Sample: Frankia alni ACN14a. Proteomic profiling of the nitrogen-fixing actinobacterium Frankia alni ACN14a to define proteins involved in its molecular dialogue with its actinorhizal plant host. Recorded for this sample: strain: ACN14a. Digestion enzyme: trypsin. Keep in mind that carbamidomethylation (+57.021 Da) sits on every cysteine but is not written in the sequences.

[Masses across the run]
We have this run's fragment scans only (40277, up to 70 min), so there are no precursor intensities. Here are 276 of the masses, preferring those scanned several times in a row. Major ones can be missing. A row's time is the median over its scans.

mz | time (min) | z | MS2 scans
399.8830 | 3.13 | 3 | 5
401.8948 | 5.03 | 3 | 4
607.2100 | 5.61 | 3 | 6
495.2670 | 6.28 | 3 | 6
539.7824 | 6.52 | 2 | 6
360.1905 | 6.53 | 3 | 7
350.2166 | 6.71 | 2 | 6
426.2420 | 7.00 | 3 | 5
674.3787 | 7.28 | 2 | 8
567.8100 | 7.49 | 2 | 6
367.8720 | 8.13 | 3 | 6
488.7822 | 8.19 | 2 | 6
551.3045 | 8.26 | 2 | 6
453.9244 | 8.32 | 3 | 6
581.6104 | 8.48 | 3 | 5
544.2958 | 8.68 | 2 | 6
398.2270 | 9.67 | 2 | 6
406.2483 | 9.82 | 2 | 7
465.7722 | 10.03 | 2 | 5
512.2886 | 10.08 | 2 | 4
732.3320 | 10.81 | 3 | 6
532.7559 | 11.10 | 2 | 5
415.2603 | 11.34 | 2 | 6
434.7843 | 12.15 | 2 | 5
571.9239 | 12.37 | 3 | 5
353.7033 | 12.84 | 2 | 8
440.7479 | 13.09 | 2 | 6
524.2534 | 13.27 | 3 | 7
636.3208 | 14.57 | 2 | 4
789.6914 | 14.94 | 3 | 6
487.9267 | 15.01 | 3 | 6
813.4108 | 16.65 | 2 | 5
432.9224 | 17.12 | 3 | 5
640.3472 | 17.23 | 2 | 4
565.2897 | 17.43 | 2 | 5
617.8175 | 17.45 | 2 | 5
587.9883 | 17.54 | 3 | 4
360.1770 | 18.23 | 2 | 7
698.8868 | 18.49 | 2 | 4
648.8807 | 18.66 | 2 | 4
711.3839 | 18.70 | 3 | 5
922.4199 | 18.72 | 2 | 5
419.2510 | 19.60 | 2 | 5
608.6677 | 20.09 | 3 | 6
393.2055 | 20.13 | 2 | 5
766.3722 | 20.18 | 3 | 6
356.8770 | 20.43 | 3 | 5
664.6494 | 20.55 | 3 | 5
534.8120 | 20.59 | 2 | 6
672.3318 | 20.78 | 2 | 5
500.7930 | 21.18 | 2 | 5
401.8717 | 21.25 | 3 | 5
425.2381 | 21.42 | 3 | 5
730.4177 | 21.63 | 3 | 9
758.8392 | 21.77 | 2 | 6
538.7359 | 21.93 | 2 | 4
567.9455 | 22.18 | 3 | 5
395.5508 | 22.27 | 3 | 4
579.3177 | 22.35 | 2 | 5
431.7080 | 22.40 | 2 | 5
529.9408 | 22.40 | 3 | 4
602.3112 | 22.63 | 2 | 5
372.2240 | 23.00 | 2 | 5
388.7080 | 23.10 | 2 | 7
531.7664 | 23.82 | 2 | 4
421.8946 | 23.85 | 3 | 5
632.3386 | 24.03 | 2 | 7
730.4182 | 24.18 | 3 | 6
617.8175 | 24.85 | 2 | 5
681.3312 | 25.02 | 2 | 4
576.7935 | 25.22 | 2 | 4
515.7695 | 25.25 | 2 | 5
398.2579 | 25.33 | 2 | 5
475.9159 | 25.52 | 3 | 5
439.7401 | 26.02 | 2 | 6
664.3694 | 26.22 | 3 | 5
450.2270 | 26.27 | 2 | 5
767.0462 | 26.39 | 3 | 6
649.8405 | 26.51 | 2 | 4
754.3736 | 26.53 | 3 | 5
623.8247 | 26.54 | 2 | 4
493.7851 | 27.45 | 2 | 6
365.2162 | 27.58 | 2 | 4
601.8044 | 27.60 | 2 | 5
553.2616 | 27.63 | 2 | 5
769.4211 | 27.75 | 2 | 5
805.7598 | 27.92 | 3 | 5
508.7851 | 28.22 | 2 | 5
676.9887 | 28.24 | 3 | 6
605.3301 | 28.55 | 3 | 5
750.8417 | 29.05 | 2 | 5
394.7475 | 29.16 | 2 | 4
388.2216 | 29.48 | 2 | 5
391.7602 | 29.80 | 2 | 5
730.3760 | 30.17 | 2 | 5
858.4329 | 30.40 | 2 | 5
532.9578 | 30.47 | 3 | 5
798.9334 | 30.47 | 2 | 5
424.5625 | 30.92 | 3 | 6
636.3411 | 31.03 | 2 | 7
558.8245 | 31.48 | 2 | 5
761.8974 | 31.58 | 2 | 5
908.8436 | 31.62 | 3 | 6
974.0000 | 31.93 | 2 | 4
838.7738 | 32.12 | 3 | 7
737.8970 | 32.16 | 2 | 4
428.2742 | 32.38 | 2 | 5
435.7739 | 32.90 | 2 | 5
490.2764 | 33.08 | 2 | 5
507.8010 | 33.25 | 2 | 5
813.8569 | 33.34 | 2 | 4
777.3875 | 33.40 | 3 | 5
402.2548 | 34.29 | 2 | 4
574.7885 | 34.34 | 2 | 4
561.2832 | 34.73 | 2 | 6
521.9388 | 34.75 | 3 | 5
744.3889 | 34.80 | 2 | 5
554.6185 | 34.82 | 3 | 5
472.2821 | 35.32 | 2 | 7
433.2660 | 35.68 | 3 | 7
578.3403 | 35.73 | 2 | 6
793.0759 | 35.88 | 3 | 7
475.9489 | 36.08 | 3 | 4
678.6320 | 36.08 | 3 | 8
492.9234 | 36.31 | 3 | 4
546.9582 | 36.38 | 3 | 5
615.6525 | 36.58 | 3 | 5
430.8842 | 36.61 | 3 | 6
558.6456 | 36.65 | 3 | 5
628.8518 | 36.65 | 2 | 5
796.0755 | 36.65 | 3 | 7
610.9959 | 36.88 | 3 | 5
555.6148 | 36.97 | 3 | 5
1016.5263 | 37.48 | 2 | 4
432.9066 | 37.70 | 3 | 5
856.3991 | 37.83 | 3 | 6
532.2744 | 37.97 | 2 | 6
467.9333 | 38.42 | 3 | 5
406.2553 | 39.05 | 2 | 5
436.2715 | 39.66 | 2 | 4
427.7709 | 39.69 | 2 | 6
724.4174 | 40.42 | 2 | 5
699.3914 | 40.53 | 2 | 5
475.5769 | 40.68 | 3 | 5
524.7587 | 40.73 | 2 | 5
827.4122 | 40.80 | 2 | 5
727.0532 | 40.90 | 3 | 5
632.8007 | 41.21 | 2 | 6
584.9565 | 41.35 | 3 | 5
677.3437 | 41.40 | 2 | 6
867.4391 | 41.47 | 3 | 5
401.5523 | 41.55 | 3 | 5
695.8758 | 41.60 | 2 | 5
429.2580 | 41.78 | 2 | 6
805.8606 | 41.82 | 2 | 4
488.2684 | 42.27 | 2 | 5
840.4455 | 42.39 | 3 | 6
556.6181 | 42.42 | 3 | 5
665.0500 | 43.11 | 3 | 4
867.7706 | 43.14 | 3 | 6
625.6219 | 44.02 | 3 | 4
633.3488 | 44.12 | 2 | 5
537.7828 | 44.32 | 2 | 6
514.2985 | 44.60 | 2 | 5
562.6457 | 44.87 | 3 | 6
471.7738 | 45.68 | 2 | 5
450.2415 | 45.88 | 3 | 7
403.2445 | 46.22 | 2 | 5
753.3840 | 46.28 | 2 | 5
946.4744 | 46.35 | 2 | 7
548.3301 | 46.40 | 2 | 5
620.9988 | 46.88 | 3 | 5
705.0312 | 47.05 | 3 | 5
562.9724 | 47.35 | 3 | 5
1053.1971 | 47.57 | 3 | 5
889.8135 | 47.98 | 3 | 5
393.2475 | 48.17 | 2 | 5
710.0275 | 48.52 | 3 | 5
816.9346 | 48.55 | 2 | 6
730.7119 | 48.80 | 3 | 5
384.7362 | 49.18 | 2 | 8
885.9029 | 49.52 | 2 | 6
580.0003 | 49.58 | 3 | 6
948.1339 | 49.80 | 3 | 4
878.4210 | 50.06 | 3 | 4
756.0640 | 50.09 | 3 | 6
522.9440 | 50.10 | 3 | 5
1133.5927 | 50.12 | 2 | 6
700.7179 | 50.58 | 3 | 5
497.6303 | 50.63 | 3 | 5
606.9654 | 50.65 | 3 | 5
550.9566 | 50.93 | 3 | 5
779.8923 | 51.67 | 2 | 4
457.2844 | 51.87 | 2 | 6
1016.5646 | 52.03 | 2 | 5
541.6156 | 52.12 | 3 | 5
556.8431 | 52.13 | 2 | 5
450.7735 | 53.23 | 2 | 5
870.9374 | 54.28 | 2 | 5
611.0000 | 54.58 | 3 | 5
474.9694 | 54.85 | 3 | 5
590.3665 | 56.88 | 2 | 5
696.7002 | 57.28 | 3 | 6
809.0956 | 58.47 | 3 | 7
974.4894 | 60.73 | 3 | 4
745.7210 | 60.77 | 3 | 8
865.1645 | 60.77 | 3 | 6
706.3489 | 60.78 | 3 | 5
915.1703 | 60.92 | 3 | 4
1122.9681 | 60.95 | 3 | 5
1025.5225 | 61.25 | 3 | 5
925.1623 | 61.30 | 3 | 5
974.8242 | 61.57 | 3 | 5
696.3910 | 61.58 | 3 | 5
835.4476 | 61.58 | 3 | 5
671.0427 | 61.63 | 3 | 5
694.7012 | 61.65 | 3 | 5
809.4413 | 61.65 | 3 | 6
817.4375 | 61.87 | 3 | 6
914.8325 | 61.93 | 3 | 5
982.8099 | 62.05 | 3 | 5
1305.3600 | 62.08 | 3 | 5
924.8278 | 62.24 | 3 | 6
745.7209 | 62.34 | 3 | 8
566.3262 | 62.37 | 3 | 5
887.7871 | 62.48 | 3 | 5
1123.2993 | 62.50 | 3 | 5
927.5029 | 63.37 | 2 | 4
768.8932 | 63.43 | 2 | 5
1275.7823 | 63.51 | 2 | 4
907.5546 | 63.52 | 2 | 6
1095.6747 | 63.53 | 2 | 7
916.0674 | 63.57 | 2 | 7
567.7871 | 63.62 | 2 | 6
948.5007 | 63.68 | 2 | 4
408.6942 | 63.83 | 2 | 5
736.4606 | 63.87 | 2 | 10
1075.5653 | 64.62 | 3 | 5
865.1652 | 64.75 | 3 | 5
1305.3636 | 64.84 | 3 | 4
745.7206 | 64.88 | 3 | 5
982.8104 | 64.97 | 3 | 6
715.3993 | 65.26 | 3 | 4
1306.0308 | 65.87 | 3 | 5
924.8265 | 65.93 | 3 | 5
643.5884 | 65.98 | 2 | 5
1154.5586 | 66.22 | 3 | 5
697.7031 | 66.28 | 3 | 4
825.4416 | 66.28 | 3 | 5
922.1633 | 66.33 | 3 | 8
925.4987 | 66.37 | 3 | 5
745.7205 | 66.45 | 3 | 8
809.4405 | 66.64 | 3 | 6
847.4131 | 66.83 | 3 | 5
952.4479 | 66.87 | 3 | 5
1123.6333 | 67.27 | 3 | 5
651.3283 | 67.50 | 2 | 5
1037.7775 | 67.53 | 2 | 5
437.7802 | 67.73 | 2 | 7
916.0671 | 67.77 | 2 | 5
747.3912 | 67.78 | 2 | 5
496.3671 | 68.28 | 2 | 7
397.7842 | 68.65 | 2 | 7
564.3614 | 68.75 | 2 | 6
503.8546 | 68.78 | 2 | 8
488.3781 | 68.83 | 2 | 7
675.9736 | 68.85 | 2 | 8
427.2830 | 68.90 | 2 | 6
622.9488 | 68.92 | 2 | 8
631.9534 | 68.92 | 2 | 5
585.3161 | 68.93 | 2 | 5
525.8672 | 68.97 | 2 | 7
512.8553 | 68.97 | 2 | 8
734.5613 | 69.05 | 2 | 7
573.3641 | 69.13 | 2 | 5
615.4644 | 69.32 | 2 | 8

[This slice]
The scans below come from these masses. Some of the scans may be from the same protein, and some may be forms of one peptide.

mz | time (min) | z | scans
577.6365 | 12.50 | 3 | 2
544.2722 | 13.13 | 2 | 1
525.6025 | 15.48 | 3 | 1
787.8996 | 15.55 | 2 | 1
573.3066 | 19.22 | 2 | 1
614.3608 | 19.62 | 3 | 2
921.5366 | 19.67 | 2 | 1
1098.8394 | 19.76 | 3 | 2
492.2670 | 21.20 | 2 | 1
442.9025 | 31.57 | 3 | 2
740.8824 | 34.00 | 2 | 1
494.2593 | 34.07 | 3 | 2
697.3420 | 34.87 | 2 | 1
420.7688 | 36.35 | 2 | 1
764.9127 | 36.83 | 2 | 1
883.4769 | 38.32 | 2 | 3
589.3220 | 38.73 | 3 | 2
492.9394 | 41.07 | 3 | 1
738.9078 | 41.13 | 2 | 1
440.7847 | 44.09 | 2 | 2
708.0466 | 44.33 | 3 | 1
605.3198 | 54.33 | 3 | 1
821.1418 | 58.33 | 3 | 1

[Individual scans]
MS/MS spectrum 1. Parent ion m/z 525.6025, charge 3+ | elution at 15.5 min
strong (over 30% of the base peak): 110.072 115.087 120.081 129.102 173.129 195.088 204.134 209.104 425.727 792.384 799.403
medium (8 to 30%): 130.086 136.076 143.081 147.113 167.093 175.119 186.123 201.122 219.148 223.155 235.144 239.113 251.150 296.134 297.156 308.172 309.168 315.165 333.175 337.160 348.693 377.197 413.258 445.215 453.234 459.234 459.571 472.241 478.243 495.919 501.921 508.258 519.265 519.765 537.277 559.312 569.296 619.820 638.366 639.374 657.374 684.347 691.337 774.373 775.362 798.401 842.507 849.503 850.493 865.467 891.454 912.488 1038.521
Peptide call: AAGHTVFVTSRDEGK - secure
Interpreted peaks:
y1	147.113
y2	204.134
y3	333.175
y3²⁺	167.093
y6	691.337
y7	792.384
y8	891.454
y9	1038.521
y9²⁺	519.765
y10²⁺	569.296
y11²⁺	619.820
y12³⁺	459.234
y13³⁺	478.243
y14³⁺	501.921
b2	143.081
b4	337.160
b6	537.277
b7	684.347
y1-H2O	129.102
y1-NH3	130.086
y2-H2O	186.123
y3-H2O	315.165
y7-H2O	774.373
y7-NH3	775.362
b6-H2O	519.265
a2	115.087
a4	309.168
internal-GHT	296.134
Imm-H	110.072
Imm-F	120.081
y12³⁺ M+1	459.571

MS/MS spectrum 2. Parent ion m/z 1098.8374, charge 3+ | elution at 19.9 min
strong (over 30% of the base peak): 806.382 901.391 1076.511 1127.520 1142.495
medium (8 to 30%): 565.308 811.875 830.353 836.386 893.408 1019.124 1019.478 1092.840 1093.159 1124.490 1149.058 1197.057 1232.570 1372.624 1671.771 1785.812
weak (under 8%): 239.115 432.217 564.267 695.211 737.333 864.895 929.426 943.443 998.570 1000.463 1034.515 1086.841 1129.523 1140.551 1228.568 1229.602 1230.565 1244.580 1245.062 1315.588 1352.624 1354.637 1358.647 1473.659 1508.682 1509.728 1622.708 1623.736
Peptide call: no peptide assigned

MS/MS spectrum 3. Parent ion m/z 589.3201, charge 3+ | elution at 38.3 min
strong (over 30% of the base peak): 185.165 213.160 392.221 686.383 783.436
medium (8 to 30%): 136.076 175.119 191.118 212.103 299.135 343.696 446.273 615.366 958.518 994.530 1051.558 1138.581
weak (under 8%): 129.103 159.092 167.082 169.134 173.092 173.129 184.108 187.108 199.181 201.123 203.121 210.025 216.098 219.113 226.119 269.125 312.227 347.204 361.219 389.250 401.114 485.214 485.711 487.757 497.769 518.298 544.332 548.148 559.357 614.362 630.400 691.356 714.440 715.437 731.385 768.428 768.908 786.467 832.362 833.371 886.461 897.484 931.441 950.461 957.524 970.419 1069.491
Peptide call: IVVSGATSGPNPPAELTR - secure
Interpreted peaks:
y1	175.119
y3	389.250
y4	518.298
y6	686.383
y6²⁺	343.696
y7	783.436
y7²⁺	392.221
y8	897.484
y9	994.530
y9²⁺	497.769
y10	1051.558
y11	1138.581
b2	213.160
b3	312.227
a2	185.165
internal-AT	173.092
internal-PN-CO	184.108
internal-VS	187.108
internal-PN	212.103
internal-SGA	216.098
internal-GPN	269.125

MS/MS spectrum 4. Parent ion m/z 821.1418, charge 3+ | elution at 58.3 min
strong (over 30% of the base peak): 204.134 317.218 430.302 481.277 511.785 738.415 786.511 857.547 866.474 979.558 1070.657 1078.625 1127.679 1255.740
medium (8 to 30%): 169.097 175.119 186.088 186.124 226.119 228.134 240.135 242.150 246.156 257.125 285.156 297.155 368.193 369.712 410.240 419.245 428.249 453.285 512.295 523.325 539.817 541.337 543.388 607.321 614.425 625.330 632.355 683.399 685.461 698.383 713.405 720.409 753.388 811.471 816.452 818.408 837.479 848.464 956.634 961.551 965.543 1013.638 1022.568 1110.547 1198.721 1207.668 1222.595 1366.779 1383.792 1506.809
Peptide call: AGLPAAGGGTLLVQGAGGGVATAALLIGK - secure
Interpreted peaks:
y2	204.134
y3	317.218
y4	430.302
y5	543.388
y6	614.425
y7	685.461
y8	786.511
y9	857.547
y11	1013.638
y12	1070.657
y13	1127.679
y14	1198.721
y15	1255.740
y16	1383.792
b3	242.150
b5	410.240
b6	481.277
b10	753.388
b11	866.474
b12	979.558
b13	1078.625
y2-H2O	186.124
y16-NH3	1366.779
y16-H2O²⁺	683.399
b11-H2O	848.464
b12-H2O	961.551
a6	453.285
internal-PA	169.097
internal-QG	186.088
internal-VQ	228.134
internal-PAA	240.135
internal-QGA	257.125
internal-VQG	285.156
internal-PAAG	297.155

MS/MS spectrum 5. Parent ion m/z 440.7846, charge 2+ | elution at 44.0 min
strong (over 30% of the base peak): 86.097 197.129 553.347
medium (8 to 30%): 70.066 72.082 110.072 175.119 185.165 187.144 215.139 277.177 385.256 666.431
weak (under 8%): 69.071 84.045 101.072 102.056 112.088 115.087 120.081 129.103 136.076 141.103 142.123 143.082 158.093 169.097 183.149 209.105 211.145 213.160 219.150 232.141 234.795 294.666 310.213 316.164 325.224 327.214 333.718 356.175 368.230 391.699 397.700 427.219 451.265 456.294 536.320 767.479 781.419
Peptide call: ITIPAPLR - secure
Interpreted peaks:
y1	175.119
y3	385.256
y4	456.294
y5	553.347
y5²⁺	277.177
y6	666.431
y6²⁺	333.718
y7	767.479
b2	215.139
y1-NH3	158.093
y3-NH3	368.230
y5-NH3	536.320
b2-H2O	197.129
b3-H2O	310.213
a2	187.144
internal-PA-CO	141.103
internal-PA	169.097
internal-IP-CO	183.149
internal-IP	211.145
Imm-P	70.066
Imm-L/I	86.097
Imm-R-NH3	112.088

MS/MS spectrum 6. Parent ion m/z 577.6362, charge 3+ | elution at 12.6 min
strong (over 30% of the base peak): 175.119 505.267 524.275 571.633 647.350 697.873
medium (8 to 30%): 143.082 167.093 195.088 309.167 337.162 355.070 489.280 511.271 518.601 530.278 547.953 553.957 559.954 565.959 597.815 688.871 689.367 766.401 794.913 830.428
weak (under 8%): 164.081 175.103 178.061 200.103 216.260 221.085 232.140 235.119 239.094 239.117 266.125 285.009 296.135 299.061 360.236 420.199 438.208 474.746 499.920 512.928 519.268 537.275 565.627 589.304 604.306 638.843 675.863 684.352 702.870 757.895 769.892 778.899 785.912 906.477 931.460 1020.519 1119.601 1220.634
Relative to scan 1, this peptide measures about 156.10 Da heavier. The peaks in common include scan 1's b2, b4, b6 and b7. Shifted by that mass, divided by the ion's charge: scan 1's y2 to 360.236 (y3 here), y3 to 489.280 (y4 here), y9²⁺ to 597.815 (y10²⁺ here), y10²⁺ to 647.350 (y11²⁺ here), y11²⁺ to 697.873 (y12²⁺ here).
Peptide call: AAGHTVFVTSRDEGKR - secure
Interpreted peaks:
y1	175.119
y3	360.236
y4	489.280
y5	604.306
y8²⁺	474.746
y9²⁺	524.275
y10²⁺	597.815
y11²⁺	647.350
y12²⁺	697.873
y13²⁺	766.401
y13³⁺	511.271
y14²⁺	794.913
y14³⁺	530.278
y15²⁺	830.428
y15³⁺	553.957
b2	143.082
b3	200.103
b4	337.162
b5	438.208
b6	537.275
b7	684.352
b15²⁺	778.899
y8-NH3	931.460
y10-NH3²⁺	589.304
y12-H2O²⁺	688.871
y13-NH3²⁺	757.895
y14-H2O²⁺	785.912
b5-H2O	420.199
b6-H2O	519.268
b15-H2O²⁺	769.892
a4	309.167
parent-H2O³⁺	571.633
internal-GH-CO	167.093
internal-GH	195.088
internal-AGH	266.125
internal-GHT	296.135
y12-H2O²⁺ M+1	689.367

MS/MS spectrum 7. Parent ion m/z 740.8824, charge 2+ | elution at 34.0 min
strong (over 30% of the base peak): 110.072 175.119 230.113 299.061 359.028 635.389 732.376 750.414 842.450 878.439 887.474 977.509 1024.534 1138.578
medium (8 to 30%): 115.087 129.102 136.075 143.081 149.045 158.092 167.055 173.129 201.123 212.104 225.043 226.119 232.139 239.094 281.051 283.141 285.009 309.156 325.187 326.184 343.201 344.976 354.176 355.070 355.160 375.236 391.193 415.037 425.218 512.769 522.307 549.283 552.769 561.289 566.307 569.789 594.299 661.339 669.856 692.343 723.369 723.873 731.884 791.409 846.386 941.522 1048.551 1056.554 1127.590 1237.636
Peptide call: AASLNHHDLFSLR - probable
Interpreted peaks:
y1	175.119
y3	375.236
y4	522.307
y5	635.389
y6	750.414
y7	887.474
y8	1024.534
y8²⁺	512.769
y9	1138.578
y9²⁺	569.789
y11²⁺	669.856
b2	143.081
b3	230.113
b4	343.201
b6	594.299
b8	846.386
y1-NH3	158.092
y11-NH3²⁺	661.339
b3-H2O	212.104
b4-H2O	325.187
a2	115.087
a6	566.307
parent-H2O²⁺	731.884
parent-NH3²⁺	732.376
internal-SL-CO	173.129
internal-SL	201.123
Imm-H	110.072

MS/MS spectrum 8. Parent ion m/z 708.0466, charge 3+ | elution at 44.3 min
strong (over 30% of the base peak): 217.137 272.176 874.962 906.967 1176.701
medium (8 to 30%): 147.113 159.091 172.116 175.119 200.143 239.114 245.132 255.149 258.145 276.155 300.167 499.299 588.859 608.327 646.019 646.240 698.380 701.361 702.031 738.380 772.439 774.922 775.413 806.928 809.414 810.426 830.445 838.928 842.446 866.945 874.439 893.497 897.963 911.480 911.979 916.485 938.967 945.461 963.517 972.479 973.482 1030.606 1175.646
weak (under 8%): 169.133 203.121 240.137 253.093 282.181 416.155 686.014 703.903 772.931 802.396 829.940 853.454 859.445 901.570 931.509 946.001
Peptide call: WLYDHTEPPIRPNIIEK at M+1 - secure
Interpreted peaks:
y1	147.113
y2	276.155
y10	1176.701
y10²⁺	588.859
y12²⁺	703.903
y13²⁺	772.439
y14²⁺	829.940
y15²⁺	911.480
b2	300.167
b14²⁺	866.945
y2-H2O	258.145
a2	272.176
parent-NH3³⁺	702.031
internal-YDH	416.155
Imm-W	159.091
y14²⁺ M+1	830.445
y15²⁺ M+1	911.979

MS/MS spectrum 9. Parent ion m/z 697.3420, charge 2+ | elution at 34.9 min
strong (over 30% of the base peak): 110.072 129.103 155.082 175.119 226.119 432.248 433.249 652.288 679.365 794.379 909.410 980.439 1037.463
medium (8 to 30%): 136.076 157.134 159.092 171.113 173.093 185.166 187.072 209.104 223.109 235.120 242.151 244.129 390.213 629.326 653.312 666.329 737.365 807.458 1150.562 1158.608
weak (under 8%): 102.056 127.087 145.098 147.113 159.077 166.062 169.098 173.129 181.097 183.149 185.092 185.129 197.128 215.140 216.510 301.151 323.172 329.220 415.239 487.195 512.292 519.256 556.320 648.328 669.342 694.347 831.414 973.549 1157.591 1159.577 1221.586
Peptide call: ATALGADGAFESGAR - secure
Interpreted peaks:
y1	175.119
y4	390.213
y5	519.256
y6	666.329
y7	737.365
y8	794.379
y9	909.410
y10	980.439
y11	1037.463
y12	1150.562
y13	1221.586
b2	173.093
b3	244.129
y14-NH3²⁺	653.312
b2-H2O	155.082
b3-H2O	226.119
a2	145.098
internal-AL-CO	157.134
internal-AD-CO	159.077
internal-LG	171.113
internal-AL	185.129
internal-AD	187.072
internal-ALG	242.151
Imm-E	102.056

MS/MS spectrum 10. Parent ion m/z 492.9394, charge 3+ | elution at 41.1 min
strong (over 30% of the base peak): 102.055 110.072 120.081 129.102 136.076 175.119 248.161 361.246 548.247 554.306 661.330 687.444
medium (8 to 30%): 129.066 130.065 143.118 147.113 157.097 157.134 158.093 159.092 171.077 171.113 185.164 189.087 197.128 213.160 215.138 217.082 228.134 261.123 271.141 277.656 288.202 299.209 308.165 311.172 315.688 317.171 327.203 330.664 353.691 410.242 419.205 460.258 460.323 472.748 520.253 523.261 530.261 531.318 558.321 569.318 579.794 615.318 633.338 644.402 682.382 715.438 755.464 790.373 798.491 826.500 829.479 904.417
Peptide call: FRDELEGGLVITK - secure
Interpreted peaks:
y1	147.113
y2	248.161
y3	361.246
y7	687.444
b3	419.205
b4	548.247
b5	661.330
b6	790.373
b8	904.417
y1-H2O	129.102
a4	520.253
a5	633.338
internal-GGL	228.134
internal-GGLV	327.203
Imm-E	102.055
Imm-F	120.081

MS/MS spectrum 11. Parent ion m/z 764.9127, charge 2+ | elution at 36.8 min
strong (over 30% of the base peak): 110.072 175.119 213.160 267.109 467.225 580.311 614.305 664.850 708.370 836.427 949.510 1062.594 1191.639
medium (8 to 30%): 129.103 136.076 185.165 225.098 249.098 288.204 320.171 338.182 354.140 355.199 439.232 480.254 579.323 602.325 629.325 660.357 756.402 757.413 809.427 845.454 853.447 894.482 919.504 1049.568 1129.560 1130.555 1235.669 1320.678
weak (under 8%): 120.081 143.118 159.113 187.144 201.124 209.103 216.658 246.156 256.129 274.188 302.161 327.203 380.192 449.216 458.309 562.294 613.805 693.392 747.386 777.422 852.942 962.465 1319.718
Peptide call: ISHELLQEQYLR - secure
Interpreted peaks:
y1	175.119
y2	288.204
y4	579.323
y5	708.370
y6	836.427
y7	949.510
y8	1062.594
y9	1191.639
y10²⁺	664.850
b2	201.124
b3	338.182
b4	467.225
b5	580.311
b6	693.392
b3-H2O	320.171
b4-H2O	449.216
b5-H2O	562.294
a4	439.232
parent-NH3²⁺	756.402
internal-SH	225.098
internal-HE-H2O	249.098
internal-HE	267.109
internal-SHE	354.140
internal-HEL	380.192
Imm-H	110.072
Imm-Y	136.076

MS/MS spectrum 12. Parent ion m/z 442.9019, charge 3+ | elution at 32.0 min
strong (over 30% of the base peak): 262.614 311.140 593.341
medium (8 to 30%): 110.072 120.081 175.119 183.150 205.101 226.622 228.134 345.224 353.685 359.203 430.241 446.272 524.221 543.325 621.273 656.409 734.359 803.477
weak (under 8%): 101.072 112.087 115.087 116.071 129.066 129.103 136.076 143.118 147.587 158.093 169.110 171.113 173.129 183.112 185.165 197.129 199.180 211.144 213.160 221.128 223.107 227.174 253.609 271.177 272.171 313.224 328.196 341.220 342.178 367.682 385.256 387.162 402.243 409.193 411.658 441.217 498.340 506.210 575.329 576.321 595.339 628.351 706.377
Peptide call: HRDDPLFTGLR - secure
Interpreted peaks:
y1	175.119
y3	345.224
y4	446.272
y5	593.341
y7	803.477
y7²⁺	402.243
b2²⁺	147.587
b3	409.193
b3²⁺	205.101
b4	524.221
b4²⁺	262.614
b5	621.273
b5²⁺	311.140
b6	734.359
b6²⁺	367.682
b7²⁺	441.217
y1-NH3	158.093
y2-NH3	271.177
y3-NH3	328.196
y5-H2O	575.329
b4-H2O	506.210
b4-H2O²⁺	253.609
internal-GL-CO	143.118
internal-GL	171.113
internal-PL-CO	183.150
internal-PL	211.144
internal-RDD	387.162
Imm-H	110.072
Imm-R-NH3	112.087
Imm-F	120.081
Further peaks fit a co-eluting peptide: AGVLLAPSR, charge 2, m/z 442.27; its peaks: b2 129.066, b3 228.134, b4 341.220, y3 359.203, y4 430.241, y5 543.325, y6 656.409

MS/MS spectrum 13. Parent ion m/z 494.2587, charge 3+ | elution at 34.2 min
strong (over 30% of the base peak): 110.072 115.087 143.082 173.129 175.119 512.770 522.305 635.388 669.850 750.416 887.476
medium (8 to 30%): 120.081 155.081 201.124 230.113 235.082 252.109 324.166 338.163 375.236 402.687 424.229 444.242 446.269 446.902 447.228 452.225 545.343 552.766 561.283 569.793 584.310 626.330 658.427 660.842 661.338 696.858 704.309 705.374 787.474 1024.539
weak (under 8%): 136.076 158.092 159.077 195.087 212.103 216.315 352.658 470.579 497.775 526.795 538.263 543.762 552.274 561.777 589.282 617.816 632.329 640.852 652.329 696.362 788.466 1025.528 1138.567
Same neutral mass as scan 7, at another charge and at about the same time. The peaks in common include that scan's y5, y6, y7, y8, y8²⁺, y9, y9²⁺ and y11²⁺.
Peptide call: AASLNHHDLFSLR - secure
Interpreted peaks:
y1	175.119
y3	375.236
y4	522.305
y5	635.388
y6	750.416
y7	887.476
y7²⁺	444.242
y8	1024.539
y8²⁺	512.770
y9	1138.567
y9²⁺	569.793
y10²⁺	626.330
y11²⁺	669.850
y11³⁺	446.902
y12²⁺	705.374
y12³⁺	470.579
b2	143.082
b3	230.113
y1-NH3	158.092
y9-NH3²⁺	561.283
y10-NH3²⁺	617.816
y11-H2O²⁺	660.842
y11-NH3²⁺	661.338
y12-H2O²⁺	696.362
y12-NH3²⁺	696.858
b3-H2O	212.103
a2	115.087
internal-AS	159.077
internal-SL-CO	173.129
internal-SL	201.124
internal-NH	252.109
internal-SLNH	452.225
Imm-H	110.072
Imm-F	120.081

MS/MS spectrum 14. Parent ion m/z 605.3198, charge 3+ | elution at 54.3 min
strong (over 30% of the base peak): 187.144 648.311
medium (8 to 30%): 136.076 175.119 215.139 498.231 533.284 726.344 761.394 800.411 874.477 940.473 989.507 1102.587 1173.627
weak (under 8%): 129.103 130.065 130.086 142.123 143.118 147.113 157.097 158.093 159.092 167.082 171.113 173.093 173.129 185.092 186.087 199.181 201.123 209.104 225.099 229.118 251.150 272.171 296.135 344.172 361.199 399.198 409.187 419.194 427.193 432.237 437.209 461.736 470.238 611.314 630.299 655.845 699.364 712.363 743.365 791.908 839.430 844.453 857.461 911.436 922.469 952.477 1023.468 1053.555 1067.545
Peptide call: TITTSHALDLLDTAWR - secure
Interpreted peaks:
y1	175.119
y2	361.199
y3	432.237
y4	533.284
y5	648.311
y6	761.394
y7	874.477
y8	989.507
y9	1102.587
y10	1173.627
y11²⁺	655.845
y12²⁺	699.364
y14²⁺	800.411
b2	215.139
b7	712.363
b9	940.473
b10	1053.555
y1-NH3	158.093
y2-NH3	344.172
y5-H2O	630.299
y7-NH3	857.461
b9-H2O	922.469
b9-H2O²⁺	461.736
a2	187.144
internal-TA	173.093
internal-LD-CO	201.123
internal-HA	209.104
internal-SH	225.099
internal-LD	229.118
internal-SHA	296.135
internal-TTSH	427.193
Imm-W	159.092

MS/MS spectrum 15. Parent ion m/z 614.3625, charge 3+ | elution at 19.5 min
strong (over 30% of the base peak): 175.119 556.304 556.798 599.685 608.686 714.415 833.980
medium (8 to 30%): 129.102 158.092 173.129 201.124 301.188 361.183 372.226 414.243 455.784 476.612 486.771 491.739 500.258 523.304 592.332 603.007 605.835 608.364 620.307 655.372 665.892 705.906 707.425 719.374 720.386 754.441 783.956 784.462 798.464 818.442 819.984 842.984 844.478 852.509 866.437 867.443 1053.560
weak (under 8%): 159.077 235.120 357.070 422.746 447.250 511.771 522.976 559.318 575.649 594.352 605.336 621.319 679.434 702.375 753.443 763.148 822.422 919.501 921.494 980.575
Peptide call: TGVRPPVHQVRPLSAAR - probable
Interpreted peaks:
y1	175.119
y12²⁺	665.892
y13²⁺	714.415
b2	159.077
b4	414.243
b7	707.425
b8	844.478
b8²⁺	422.746
b9²⁺	486.771
b15²⁺	798.464
b16²⁺	833.980
y1-NH3	158.092
y7-NH3	753.443
y8-NH3	852.509
y9-NH3	980.575
y10-NH3²⁺	559.318
y13-NH3²⁺	705.906
y14-NH3²⁺	783.956
b11-NH3²⁺	605.835
b14-NH3²⁺	754.441
parent-H2O³⁺	608.364
parent-NH3³⁺	608.686
internal-LS-CO	173.129
internal-LS	201.124
y14-NH3²⁺ M+1	784.462
Further peaks fit a co-eluting peptide: IKEAHGGEVTVVTM(ox)GPAK, charge 3, m/z 613.99; its peaks: y4 372.226, y6 620.307, y7 719.374, y8 818.442

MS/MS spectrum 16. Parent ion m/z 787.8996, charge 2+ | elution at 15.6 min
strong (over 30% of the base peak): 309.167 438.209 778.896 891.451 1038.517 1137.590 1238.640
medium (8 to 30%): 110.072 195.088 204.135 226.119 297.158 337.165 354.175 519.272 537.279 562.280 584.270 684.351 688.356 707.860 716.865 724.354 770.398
The same neutral mass as scan 1, at another charge and at about the same time. Recurring here: that scan's b4, b6, b7, y2, y8 and y9.
Peptide call: AAGHTVFVTSRDEGK - secure
Interpreted peaks:
y2	204.135
y8	891.451
y9	1038.517
y10	1137.590
y11	1238.640
y12²⁺	688.356
y13²⁺	716.865
b4	337.165
b5	438.209
b6	537.279
b7	684.351
y13-H2O²⁺	707.860
b6-H2O	519.272
a4	309.167
parent-H2O²⁺	778.896
internal-GH	195.088
Imm-H	110.072

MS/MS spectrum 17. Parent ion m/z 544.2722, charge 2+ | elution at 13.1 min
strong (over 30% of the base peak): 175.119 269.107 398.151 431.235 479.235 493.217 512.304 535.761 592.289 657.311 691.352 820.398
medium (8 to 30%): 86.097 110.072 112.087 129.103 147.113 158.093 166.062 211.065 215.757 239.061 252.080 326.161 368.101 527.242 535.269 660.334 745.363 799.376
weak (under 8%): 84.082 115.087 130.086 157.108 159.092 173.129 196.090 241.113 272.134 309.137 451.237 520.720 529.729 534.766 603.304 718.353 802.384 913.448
Peptide call: WRAQDAANR - secure
Interpreted peaks:
y1	175.119
y4	431.235
y7	745.363
y8²⁺	451.237
b5	657.311
b7	799.376
y1-H2O	157.108
y1-NH3	158.093
y2-NH3	272.134
b2-NH3	326.161
parent-H2O²⁺	535.269
parent-NH3²⁺	535.761
Imm-R-NH3	112.087
Imm-W	159.092

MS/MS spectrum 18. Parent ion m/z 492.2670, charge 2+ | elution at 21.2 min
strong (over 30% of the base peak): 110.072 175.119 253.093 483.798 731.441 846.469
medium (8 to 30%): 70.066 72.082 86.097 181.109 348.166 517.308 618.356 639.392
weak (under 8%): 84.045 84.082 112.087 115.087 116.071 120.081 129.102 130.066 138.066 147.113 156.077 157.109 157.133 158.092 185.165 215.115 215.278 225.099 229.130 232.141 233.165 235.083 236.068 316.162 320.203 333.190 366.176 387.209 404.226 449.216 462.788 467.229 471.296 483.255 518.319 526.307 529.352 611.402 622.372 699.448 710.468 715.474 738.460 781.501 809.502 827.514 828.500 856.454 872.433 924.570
Peptide call: HDLTLATGR - secure
Interpreted peaks:
y1	175.119
y2	232.141
y3	333.190
y4	404.226
y5	517.308
y6	618.356
y7	731.441
y8	846.469
b2	253.093
b3	366.176
b4	467.229
y1-H2O	157.109
y1-NH3	158.092
y2-NH3	215.115
y3-NH3	316.162
b2-H2O	235.083
b3-H2O	348.166
b4-H2O	449.216
a2	225.099
Imm-L/I	86.097
Imm-H	110.072
Imm-R-NH3	112.087
Further peaks fit a co-eluting peptide: RGAAVALVAR, charge 2, m/z 492.31; its peaks: b6 526.307, b7 639.392, y7 699.448, b8 738.460, b9 809.502, y9 827.514

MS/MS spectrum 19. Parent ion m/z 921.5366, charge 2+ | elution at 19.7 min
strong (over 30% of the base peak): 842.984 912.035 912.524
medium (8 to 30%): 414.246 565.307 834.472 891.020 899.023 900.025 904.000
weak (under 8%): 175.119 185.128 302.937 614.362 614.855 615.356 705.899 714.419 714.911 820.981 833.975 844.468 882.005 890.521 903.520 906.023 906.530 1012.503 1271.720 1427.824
Peptide call: TGVRPPVHQVRPLSAAR at M+1 - probable
Interpreted peaks:
y1	175.119
y6	614.362
y13	1427.824
y13²⁺	714.419
b4	414.246
b8	844.468
b16²⁺	833.975
y13-NH3²⁺	705.899
parent-H2O²⁺	912.035
parent-NH3²⁺	912.524
b16²⁺ M+1	834.472

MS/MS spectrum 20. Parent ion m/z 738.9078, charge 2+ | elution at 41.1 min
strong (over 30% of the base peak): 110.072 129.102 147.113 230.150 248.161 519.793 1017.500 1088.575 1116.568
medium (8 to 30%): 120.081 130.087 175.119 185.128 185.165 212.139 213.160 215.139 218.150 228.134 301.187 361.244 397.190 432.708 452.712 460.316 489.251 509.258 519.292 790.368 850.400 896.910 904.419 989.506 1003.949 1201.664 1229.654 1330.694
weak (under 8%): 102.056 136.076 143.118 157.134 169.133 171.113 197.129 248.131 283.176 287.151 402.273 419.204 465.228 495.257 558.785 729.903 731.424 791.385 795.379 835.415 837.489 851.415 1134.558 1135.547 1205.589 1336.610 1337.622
The same neutral mass as scan 10, at another charge and at about the same time. Shared peaks include that scan's b3, b6, b8, y1, y2 and y3.
Peptide call: FRDELEGGLVITK - secure
Interpreted peaks:
y1	147.113
y2	248.161
y3	361.244
y4	460.316
b3	419.204
b6	790.368
b8	904.419
b8²⁺	452.712
b9	1017.500
b9²⁺	509.258
b10	1116.568
b10²⁺	558.785
b11	1229.654
b12	1330.694
y1-H2O	129.102
y1-NH3	130.087
y2-H2O	230.150
b2-NH3	287.151
a9	989.506
a10	1088.575
a11	1201.664
parent-H2O²⁺	729.903
internal-GL-CO	143.118
internal-GL	171.113
internal-LV-CO	185.165
internal-IT-H2O	197.129
internal-LV	213.160
internal-IT	215.139
internal-GGL	228.134
Imm-E	102.056
Imm-F	120.081

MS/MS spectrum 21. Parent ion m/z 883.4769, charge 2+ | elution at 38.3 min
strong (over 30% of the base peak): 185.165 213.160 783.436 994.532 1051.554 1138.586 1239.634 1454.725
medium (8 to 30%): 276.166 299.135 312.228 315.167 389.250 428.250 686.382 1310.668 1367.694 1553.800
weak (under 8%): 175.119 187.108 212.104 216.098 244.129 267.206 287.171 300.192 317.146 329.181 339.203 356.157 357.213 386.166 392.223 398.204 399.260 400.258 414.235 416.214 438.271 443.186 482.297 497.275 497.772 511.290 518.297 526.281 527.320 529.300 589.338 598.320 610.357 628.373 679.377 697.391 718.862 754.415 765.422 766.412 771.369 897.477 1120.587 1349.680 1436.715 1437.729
Same neutral mass as scan 3, at another charge and at about the same time. Shared peaks include scan 3's y4, y6, y7, y8, y9, y9²⁺, y10 and y11.
Peptide call: IVVSGATSGPNPPAELTR - secure
Interpreted peaks:
y1	175.119
y2	276.166
y3	389.250
y4	518.297
y6	686.382
y7	783.436
y8	897.477
y9	994.532
y9²⁺	497.772
y10	1051.554
y10²⁺	526.281
y11	1138.586
y12	1239.634
y13	1310.668
y14	1367.694
y15	1454.725
y16	1553.800
b2	213.160
b3	312.228
b4	399.260
b6	527.320
b7	628.373
y7-H2O	765.422
y7-NH3	766.412
y14-H2O	1349.680
y15-H2O	1436.715
y15-H2O²⁺	718.862
b5-H2O	438.271
b7-H2O	610.357
b8-H2O	697.391
b9-H2O	754.415
a2	185.165
internal-VS	187.108
internal-PN	212.104
internal-SGA	216.098
internal-VSG	244.129
internal-VSGA	315.167
internal-SGAT	317.146
internal-SGPN	356.157
y15-H2O M+1	1437.729

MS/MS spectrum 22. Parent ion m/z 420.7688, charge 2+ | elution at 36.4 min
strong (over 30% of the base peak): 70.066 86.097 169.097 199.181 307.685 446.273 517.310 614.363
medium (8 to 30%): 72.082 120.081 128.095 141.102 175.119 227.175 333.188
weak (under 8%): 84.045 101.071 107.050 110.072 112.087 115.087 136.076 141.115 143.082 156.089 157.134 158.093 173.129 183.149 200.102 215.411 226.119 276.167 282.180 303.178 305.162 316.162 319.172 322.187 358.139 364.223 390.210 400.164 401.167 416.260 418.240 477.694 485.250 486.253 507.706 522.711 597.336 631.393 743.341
Peptide call: LLPAIGTR - secure
Interpreted peaks:
y1	175.119
y2	276.167
y3	333.188
y4	446.273
y5	517.310
y6	614.363
y6²⁺	307.685
y7²⁺	364.223
b2	227.175
y1-NH3	158.093
y3-NH3	316.162
y6-NH3	597.336
a2	199.181
internal-PA-CO	141.102
internal-PA	169.097
internal-LPA	282.180
Imm-P	70.066
Imm-L/I	86.097
Imm-R-NH3	112.087

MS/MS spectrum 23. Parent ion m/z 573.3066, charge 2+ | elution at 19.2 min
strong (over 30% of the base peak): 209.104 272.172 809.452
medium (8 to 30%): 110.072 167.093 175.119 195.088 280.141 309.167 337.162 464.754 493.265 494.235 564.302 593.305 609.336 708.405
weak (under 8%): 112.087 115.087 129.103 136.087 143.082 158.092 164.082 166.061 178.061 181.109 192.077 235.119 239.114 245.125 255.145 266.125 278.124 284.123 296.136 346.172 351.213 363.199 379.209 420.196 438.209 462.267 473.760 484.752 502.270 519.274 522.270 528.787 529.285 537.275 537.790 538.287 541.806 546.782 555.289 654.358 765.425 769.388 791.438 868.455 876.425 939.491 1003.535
Compared with scan 16, this peptide measures about 429.19 Da lighter. The peaks in common include that scan's b4, b5 and b6. Moved by the same mass, divided by the ion's charge: scan 16's y8 to 462.267 (y4 here), y9 to 609.336 (y5 here), y10 to 708.405 (y6 here), y11 to 809.452 (y7 here), y12²⁺ to 473.760 (y8²⁺ here).
Peptide call: AAGHTVFVTSR - secure
Interpreted peaks:
y1	175.119
y3	363.199
y4	462.267
y5	609.336
y6	708.405
y7	809.452
y8²⁺	473.760
y9	1003.535
y9²⁺	502.270
y10²⁺	537.790
b2	143.082
b4	337.162
b5	438.209
b6	537.275
y1-NH3	158.092
y2-NH3	245.125
y3-NH3	346.172
y7-H2O	791.438
y8-H2O²⁺	464.754
y9-H2O²⁺	493.265
y10-H2O²⁺	528.787
b5-H2O	420.196
a2	115.087
a4	309.167
parent-H2O²⁺	564.302
internal-GH-CO	167.093
internal-GH	195.088
internal-HT	239.114
internal-AGH	266.125
internal-GHT-H2O	278.124
internal-GHT	296.136
Imm-H	110.072
Imm-R-NH3	112.087
y10-H2O²⁺ M+1	529.285
y10²⁺ M+1	538.287

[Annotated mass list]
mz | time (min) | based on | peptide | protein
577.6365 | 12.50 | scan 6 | AAGHTVFVTSRDEGKR | Zinc-containing alcohol dehydrogenase (Q0RD65)
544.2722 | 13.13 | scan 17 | WRAQDAANR | Uncharacterized protein (Q0RJX2)
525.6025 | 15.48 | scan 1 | AAGHTVFVTSRDEGK | Zinc-containing alcohol dehydrogenase (Q0RD65)
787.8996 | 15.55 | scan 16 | AAGHTVFVTSRDEGK | Zinc-containing alcohol dehydrogenase (Q0RD65)
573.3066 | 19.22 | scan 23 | AAGHTVFVTSR | Zinc-containing alcohol dehydrogenase (Q0RD65)
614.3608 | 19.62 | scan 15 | TGVRPPVHQVRPLSAAR | Zinc-containing alcohol dehydrogenase (Q0RD65)
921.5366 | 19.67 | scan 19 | TGVRPPVHQVRPLSAAR at M+1 | Zinc-containing alcohol dehydrogenase (Q0RD65)
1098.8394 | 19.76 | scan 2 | unknown | -
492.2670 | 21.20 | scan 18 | HDLTLATGR | Uncharacterized protein (Q0RJX2)
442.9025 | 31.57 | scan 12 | HRDDPLFTGLR | Uncharacterized protein (Q0RJX2)
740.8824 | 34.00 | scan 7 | AASLNHHDLFSLR | Zinc-containing alcohol dehydrogenase (Q0RD65)
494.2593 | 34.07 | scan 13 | AASLNHHDLFSLR | Zinc-containing alcohol dehydrogenase (Q0RD65)
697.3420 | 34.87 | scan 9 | ATALGADGAFESGAR | Zinc-containing alcohol dehydrogenase (Q0RD65)
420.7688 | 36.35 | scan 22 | LLPAIGTR | Uncharacterized protein (Q0RJX2)
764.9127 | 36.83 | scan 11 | ISHELLQEQYLR | Uncharacterized protein (Q0RJX2)
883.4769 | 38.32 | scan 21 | IVVSGATSGPNPPAELTR | Zinc-containing alcohol dehydrogenase (Q0RD65)
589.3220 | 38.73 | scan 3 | IVVSGATSGPNPPAELTR | Zinc-containing alcohol dehydrogenase (Q0RD65)
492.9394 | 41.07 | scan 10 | FRDELEGGLVITK | mraZ
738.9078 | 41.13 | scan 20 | FRDELEGGLVITK | mraZ
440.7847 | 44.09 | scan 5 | ITIPAPLR | mraZ
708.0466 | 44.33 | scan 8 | WLYDHTEPPIRPNIIEK at M+1 | Uncharacterized protein (Q0RJX2)
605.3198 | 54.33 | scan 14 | TITTSHALDLLDTAWR | Uncharacterized protein (Q0RJX2)
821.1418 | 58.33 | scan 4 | AGLPAAGGGTLLVQGAGGGVATAALLIGK | Zinc-containing alcohol dehydrogenase (Q0RD65)

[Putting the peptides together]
- Scans 1, 3, 4, 6, 7, 9, 13, 15, 16, 19, 21 and 23: 8 peptides of Zinc-containing alcohol dehydrogenase (FRAAL5983, Q0RD65). These scans cover residues 39-51, 152-196, 199-213, 243-260 and 289-305 of its 324 residues.
- Scans 5, 10 and 20: 2 peptides of Transcriptional regulator MraZ (mraZ, Q0RNQ0). These scans cover residues 22-34 and 87-94 of its 143 residues.
- Scans 8, 11, 12, 14, 17, 18 and 22: 7 peptides of Uncharacterized protein (FRAAL3545, Q0RJX2). These scans cover residues 111-127, 144-152, 200-210, 219-234, 307-326 and 348-356 of its 444 residues.